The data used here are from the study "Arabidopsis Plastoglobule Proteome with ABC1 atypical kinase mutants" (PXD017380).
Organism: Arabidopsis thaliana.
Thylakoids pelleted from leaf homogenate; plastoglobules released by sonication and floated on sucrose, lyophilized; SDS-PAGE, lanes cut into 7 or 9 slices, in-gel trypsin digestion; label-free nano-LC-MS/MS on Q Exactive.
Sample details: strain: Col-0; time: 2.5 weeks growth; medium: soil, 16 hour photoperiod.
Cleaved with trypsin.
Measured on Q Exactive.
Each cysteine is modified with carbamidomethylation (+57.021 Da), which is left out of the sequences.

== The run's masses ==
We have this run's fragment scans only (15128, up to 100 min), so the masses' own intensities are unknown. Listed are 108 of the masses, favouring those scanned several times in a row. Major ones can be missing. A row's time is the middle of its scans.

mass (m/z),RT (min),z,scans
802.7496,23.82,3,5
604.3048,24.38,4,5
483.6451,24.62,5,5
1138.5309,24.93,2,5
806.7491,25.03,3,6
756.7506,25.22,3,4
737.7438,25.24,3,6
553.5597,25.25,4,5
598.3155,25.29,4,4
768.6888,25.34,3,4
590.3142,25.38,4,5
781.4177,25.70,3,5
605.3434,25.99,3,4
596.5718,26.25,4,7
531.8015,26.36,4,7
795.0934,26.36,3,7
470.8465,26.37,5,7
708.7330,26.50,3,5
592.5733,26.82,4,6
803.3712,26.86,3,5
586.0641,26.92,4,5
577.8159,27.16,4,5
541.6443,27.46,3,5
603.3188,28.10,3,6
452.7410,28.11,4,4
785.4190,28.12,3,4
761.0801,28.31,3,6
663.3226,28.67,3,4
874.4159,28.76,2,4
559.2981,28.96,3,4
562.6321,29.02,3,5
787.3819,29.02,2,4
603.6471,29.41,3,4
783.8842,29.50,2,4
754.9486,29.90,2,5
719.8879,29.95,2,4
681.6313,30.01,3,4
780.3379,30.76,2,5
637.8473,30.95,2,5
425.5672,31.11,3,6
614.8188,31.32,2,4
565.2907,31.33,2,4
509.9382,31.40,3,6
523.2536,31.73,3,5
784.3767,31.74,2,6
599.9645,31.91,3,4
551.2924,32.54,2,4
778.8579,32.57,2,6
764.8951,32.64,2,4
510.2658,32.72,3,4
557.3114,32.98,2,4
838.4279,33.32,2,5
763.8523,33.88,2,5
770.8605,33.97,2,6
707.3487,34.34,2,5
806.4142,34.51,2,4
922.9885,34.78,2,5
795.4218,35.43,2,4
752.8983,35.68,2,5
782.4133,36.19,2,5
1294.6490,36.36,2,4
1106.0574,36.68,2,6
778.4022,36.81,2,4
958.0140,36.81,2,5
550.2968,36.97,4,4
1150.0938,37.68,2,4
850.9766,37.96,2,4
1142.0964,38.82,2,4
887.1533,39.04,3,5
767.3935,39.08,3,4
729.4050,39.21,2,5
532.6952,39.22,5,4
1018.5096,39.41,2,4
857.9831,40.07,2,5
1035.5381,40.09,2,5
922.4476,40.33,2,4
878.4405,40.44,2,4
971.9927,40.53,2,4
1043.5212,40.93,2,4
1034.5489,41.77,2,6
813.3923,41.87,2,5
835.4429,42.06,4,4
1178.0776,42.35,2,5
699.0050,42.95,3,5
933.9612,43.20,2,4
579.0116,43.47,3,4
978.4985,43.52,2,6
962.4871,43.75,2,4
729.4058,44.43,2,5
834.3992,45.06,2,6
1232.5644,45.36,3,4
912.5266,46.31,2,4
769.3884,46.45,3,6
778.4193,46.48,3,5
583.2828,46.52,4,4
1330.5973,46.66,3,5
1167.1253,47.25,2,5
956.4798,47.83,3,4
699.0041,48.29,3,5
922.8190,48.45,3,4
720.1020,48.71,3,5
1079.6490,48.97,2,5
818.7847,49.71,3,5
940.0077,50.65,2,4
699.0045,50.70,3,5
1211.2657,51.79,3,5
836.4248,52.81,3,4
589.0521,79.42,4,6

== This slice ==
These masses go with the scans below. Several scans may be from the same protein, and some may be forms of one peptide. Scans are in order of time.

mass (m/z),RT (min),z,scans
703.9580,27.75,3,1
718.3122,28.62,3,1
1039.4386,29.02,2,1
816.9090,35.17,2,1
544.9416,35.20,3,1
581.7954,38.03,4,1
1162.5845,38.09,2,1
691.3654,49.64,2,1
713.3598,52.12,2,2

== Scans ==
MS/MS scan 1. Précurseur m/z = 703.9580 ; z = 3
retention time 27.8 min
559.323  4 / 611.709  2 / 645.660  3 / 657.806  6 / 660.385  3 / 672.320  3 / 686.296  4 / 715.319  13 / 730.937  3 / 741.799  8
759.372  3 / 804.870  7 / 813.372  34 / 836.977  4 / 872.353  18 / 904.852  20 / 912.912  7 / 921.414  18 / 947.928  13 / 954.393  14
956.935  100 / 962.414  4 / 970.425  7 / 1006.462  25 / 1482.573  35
Assigned peaks: no assignments
Rank 1: unidentified

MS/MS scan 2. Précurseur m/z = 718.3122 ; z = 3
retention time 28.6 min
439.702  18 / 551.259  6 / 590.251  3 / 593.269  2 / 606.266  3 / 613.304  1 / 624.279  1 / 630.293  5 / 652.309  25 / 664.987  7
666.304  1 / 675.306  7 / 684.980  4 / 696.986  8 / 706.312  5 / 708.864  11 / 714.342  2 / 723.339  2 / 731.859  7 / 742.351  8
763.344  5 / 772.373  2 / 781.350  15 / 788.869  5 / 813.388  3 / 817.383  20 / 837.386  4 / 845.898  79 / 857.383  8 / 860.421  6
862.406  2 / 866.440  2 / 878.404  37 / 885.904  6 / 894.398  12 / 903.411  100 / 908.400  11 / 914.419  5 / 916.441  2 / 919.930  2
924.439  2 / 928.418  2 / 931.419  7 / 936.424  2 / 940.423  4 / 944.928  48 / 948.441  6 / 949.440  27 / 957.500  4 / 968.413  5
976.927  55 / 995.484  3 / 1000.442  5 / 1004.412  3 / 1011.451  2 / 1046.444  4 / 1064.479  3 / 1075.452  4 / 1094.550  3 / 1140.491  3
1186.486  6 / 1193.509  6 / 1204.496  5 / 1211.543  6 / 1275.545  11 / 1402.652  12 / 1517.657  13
Assigned peaks: 551.259 -> y4, 652.309 -> y5 +T, 781.350 -> y6 +E, 878.404 -> y7 +P, 439.702 -> y7++, 949.440 -> y8 +A, 1064.479 -> y9 +D, 1193.509 -> y10 +E, 675.306 -> y11++ +R, 731.859 -> y12++ +L, 788.869 -> y13++ +N, 817.383 -> y14++ +G, 845.898 -> y15++ +G, 903.411 -> y16++ +D, 976.927 -> y17++ +M[+15.9949], 1204.496 -> b11, 1275.545 -> b12 +A, 763.344 -> y6-H2O, 931.419 -> y8-H2O, 1046.444 -> y9-H2O, 666.304 -> y11-H2O++, 723.339 -> y12-NH3++, 837.386 -> y15-NH3++, 894.398 -> y16-H2O++, 944.928 -> y17-CH4SO++, 968.413 -> y17-NH3++, 1140.491 -> b11-CH4SO, 1186.486 -> b11-H2O, 696.986 -> precursor-CH4SO+++, 590.251 -> internal PETFD
Rank 1: AEM[+15.9949]DGGNLREDAPETFDNR
Assignment confidence: very strong, 99%
From: Glutamyl-tRNA(Gln) amidotransferase subunit C, chloroplastic/mitochondrial (GATC, F4JV80)

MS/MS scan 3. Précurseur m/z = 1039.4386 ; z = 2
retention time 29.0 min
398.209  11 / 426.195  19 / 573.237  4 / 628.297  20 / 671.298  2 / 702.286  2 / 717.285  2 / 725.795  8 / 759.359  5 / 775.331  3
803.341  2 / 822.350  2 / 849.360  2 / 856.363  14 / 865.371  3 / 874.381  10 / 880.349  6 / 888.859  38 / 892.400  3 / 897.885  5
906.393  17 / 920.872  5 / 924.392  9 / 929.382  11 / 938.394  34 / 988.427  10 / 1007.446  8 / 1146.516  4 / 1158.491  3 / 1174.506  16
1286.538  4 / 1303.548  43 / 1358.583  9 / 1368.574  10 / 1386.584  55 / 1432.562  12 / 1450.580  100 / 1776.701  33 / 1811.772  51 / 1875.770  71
Assigned peaks: 628.297 -> y7, 775.331 -> y8 +M[+15.9949], 759.359 -> b6, 874.381 -> b7 +D, 988.427 -> b8 +N, 1174.506 -> b9 +W, 1303.548 -> b10 +E, 1450.580 -> b11 +M[+15.9949], 725.795 -> b11++, 1776.701 -> b15, 888.859 -> b15++, 1875.770 -> b16 +V, 938.394 -> b16++, 856.363 -> b7-H2O, 1286.538 -> b10-NH3, 1386.584 -> b11-CH4SO, 1432.562 -> b11-H2O, 717.285 -> b11-NH3++, 822.350 -> b14-H2O++, 880.349 -> b15-NH3++, 1811.772 -> b16-CH4SO, 929.382 -> b16-H2O++, 1146.516 -> a9, 1007.446 -> precursor-CH4SO++
Rank 1: KKDEEEDNWEM[+15.9949]PGGDVPS
Assignment confidence: strong, 90%
From: hypothetical protein (AT9943_LOCUS12176, A0A7G2ENT5)

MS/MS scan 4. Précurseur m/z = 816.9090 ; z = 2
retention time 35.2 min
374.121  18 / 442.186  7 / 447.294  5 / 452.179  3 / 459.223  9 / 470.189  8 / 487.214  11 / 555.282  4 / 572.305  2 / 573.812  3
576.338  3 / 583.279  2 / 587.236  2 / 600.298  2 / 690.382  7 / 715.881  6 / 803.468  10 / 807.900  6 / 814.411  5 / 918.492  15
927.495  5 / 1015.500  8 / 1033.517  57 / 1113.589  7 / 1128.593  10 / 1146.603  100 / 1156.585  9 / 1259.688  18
Assigned peaks: 447.294 -> y4, 576.338 -> y5 +E, 690.382 -> y6 +N, 803.468 -> y7 +L, 918.492 -> y8 +D, 1033.517 -> y9 +D, 1146.603 -> y10 +L, 573.812 -> y10++, 1259.688 -> y11 +I, 715.881 -> y13++ +GN, 487.214 -> b5, 600.298 -> b6 +L, 1015.500 -> y9-H2O, 1128.593 -> y10-H2O, 470.189 -> b5-NH3, 583.279 -> b6-NH3, 459.223 -> a5, 572.305 -> a6, 807.900 -> precursor-H2O++
Rank 1: SDGNILDDLNEATKK
Assignment confidence: very strong, 99%
From: Protein COLD-REGULATED 15B, chloroplastic (COR15B, Q9SIN5)

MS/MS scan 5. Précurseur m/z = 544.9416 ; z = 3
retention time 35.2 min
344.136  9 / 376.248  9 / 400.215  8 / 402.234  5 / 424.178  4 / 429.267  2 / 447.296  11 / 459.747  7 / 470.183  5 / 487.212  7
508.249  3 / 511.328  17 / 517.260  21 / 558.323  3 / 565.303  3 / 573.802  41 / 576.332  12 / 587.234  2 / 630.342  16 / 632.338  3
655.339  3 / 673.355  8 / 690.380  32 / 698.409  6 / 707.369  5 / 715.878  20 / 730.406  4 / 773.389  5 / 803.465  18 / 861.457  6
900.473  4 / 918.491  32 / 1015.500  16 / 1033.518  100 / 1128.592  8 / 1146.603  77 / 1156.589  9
The same neutral mass as scan 4, in a different charge state and at about the same time. Shared peaks include scan 4's y5, y6, y7, y8, y9, y10, y10++ and y13++.
Assigned peaks: 376.248 -> y3 +TKK, 447.296 -> y4 +A, 576.332 -> y5 +E, 690.380 -> y6 +N, 803.465 -> y7 +L, 402.234 -> y7++, 918.491 -> y8 +D, 459.747 -> y8++, 1033.518 -> y9 +D, 517.260 -> y9++, 1146.603 -> y10 +L, 573.802 -> y10++, 630.342 -> y11++ +I, 715.878 -> y13++ +GN, 773.389 -> y14++ +D, 487.212 -> b5, 558.323 -> y5-H2O, 673.355 -> y6-NH3, 900.473 -> y8-H2O, 1015.500 -> y9-H2O, 508.249 -> y9-H2O++, 1128.592 -> y10-H2O, 707.369 -> y13-NH3++, 470.183 -> b5-NH3
Rank 1: SDGNILDDLNEATKK
Assignment confidence: very strong, 99%
From: Protein COLD-REGULATED 15B, chloroplastic (COR15B, Q9SIN5)

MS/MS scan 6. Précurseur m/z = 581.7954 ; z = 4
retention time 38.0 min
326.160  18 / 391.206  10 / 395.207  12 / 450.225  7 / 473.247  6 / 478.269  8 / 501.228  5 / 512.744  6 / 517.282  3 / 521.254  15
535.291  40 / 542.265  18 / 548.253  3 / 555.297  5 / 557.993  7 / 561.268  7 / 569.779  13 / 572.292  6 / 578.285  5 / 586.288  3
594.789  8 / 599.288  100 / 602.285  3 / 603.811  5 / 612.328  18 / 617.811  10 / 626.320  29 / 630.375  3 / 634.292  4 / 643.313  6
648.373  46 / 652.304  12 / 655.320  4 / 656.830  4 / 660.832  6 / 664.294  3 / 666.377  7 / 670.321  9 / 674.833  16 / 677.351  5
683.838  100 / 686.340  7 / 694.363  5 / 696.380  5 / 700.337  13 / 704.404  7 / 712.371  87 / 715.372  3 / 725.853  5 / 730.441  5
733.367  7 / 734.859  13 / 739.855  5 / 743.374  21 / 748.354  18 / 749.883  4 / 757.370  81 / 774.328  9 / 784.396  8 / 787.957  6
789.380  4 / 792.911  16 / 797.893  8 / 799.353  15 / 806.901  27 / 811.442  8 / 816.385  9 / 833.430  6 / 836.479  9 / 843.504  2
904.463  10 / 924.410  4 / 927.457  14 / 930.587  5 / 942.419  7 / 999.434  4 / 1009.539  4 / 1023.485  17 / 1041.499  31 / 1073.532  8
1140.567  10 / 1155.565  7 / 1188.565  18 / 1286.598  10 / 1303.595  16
Assigned peaks: 542.265 -> y4, 599.288 -> y5 +G, 712.371 -> y6 +L, 811.442 -> y7 +V, 1073.532 -> y9 +DF, 670.321 -> b8, 799.353 -> b9 +E, 927.457 -> b10 +K, 1041.499 -> b11 +N, 521.254 -> b11++, 569.779 -> b12++ +P, 626.320 -> b13++ +I, 683.838 -> b14++ +D, 757.370 -> b15++ +F, 806.901 -> b16++ +V, 478.269 -> y4-CH4SO, 535.291 -> y5-CH4SO, 648.373 -> y6-CH4SO, 694.363 -> y6-H2O, 1009.539 -> y9-CH4SO, 652.304 -> b8-H2O, 1023.485 -> b11-H2O, 512.744 -> b11-NH3++, 561.268 -> b12-NH3++, 617.811 -> b13-NH3++, 674.833 -> b14-H2O++, 797.893 -> b16-H2O++, 501.228 -> internal EEKN
Rank 1: GGSGGPKEEKNPIDFVLGFM[+15.9949]TK
Assignment confidence: very strong, 99%
From: Thylakoid soluble phosphoprotein (F13I12.120, Q9SD66)

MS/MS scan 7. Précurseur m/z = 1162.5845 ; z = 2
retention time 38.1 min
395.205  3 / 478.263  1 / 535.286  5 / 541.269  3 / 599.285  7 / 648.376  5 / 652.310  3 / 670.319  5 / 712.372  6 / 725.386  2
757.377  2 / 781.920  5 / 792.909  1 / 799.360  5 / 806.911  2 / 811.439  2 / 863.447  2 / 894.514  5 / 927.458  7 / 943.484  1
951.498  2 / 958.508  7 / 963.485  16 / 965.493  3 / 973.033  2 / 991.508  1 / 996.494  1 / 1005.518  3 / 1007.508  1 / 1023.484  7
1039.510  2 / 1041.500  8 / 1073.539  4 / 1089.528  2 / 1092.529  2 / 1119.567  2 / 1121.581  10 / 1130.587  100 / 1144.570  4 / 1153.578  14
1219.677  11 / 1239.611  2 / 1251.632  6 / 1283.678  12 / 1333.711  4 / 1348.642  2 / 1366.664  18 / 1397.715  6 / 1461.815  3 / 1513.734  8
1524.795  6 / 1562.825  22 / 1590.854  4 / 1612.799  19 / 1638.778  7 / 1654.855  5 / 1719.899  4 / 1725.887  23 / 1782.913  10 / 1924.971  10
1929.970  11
The same neutral mass as scan 6, in a different charge state and at about the same time. Shared peaks include that scan's b10, b11, b15++, b16++, y5, y6, y7 and y9.
Assigned peaks: 599.285 -> y5, 712.372 -> y6 +L, 811.439 -> y7 +V, 958.508 -> y8 +F, 1073.539 -> y9 +D, 1283.678 -> y11 +PI, 1397.715 -> y12 +N, 1654.855 -> y14 +EK, 541.269 -> b7, 670.319 -> b8 +E, 799.360 -> b9 +E, 927.458 -> b10 +K, 1041.500 -> b11 +N, 1251.632 -> b13 +PI, 1366.664 -> b14 +D, 1513.734 -> b15 +F, 757.377 -> b15++, 1612.799 -> b16 +V, 806.911 -> b16++, 1725.887 -> b17 +L, 863.447 -> b17++, 1782.913 -> b18 +G, 1929.970 -> b19 +F, 965.493 -> b19++, 1089.528 -> b21++ +M[+15.9949]T, 535.286 -> y5-CH4SO, 648.376 -> y6-CH4SO, 894.514 -> y8-CH4SO, 1219.677 -> y11-CH4SO, 1333.711 -> y12-CH4SO, 1461.815 -> y13-CH4SO, 1590.854 -> y14-CH4SO, 1719.899 -> y15-CH4SO, 652.310 -> b8-H2O, 1023.484 -> b11-H2O, 1348.642 -> b14-H2O, 1130.587 -> precursor-CH4SO++, 1153.578 -> precursor-H2O++
Rank 1: GGSGGPKEEKNPIDFVLGFM[+15.9949]TK
Assignment confidence: very strong, 99%
From: Thylakoid soluble phosphoprotein (F13I12.120, Q9SD66)

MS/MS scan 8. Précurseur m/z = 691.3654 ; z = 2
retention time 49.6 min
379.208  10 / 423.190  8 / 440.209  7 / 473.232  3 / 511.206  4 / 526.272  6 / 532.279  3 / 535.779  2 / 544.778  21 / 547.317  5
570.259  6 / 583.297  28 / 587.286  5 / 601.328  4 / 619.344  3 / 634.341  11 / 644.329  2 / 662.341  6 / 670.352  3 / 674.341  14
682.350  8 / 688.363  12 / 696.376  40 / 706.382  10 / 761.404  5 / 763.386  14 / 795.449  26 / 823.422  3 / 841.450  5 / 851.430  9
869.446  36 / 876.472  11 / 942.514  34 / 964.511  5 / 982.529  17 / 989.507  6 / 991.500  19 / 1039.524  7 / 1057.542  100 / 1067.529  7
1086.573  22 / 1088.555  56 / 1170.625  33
Assigned peaks: 379.208 -> y3 +MTK, 526.272 -> y4 +F, 583.297 -> y5 +G, 696.376 -> y6 +L, 795.449 -> y7 +V, 942.514 -> y8 +F, 1057.542 -> y9 +D, 1170.625 -> y10 +I, 634.341 -> y11++ +P, 440.209 -> b4, 587.286 -> b5 +F, 1039.524 -> y9-H2O, 423.190 -> b4-NH3, 570.259 -> b5-NH3, 682.350 -> precursor-H2O++
Rank 1: NPIDFVLGFMTK
Assignment confidence: very strong, 99%
From: Thylakoid soluble phosphoprotein (F13I12.120, Q9SD66)
Another precursor seems to contribute: KFETLSYLPDLTDSELAK/3 at m/z 690.70, with 619.344 -> b5, 662.341 -> y6, 706.382 -> b6, 763.386 -> y7, 869.446 -> b7, 876.472 -> y8, 982.529 -> b8, 991.500 -> y9, 1088.555 -> y10

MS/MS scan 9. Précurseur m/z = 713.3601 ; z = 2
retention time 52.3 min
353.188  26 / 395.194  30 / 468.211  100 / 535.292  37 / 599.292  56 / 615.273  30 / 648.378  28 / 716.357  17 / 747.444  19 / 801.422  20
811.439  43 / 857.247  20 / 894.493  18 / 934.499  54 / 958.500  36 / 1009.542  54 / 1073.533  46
Assigned peaks: 395.194 -> y3 +M[+15.9949]TK, 599.292 -> y5 +GF, 811.439 -> y7 +VL, 958.500 -> y8 +F, 1073.533 -> y9 +D, 353.188 -> b3 +[+27.9949]-NPI, 468.211 -> b4 +D, 615.273 -> b5 +F, 535.292 -> y5-CH4SO, 747.444 -> y7-CH4SO, 1009.542 -> y9-CH4SO
Rank 1: [+27.9949]-NPIDFVLGFM[+15.9949]TK
Assignment confidence: weak, 40%
From: Thylakoid soluble phosphoprotein (F13I12.120, Q9SD66), if the peptide is right

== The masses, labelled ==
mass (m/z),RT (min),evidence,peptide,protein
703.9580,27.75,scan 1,unknown,-
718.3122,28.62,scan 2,AEM[+15.9949]DGGNLREDAPETFDNR,GATC
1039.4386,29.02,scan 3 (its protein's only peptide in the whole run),KKDEEEDNWEM[+15.9949]PGGDVPS,hypothetical protein (A0A7G2ENT5) (rests on one peptide)
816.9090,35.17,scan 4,SDGNILDDLNEATKK,COR15B
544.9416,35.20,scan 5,SDGNILDDLNEATKK,COR15B
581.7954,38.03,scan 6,GGSGGPKEEKNPIDFVLGFM[+15.9949]TK,F13I12.120
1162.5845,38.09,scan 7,GGSGGPKEEKNPIDFVLGFM[+15.9949]TK,F13I12.120
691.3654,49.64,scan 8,NPIDFVLGFMTK,F13I12.120
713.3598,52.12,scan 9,[+27.9949]-NPIDFVLGFM[+15.9949]TK (only a guess),"F13I12.120, if the peptide is right"

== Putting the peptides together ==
- Scans 6, 7 and 8: 2 peptides of Thylakoid soluble phosphoprotein (F13I12.120, Q9SD66). These scans cover residues 23-44 of its 100 residues. Scan 9 may belong here too.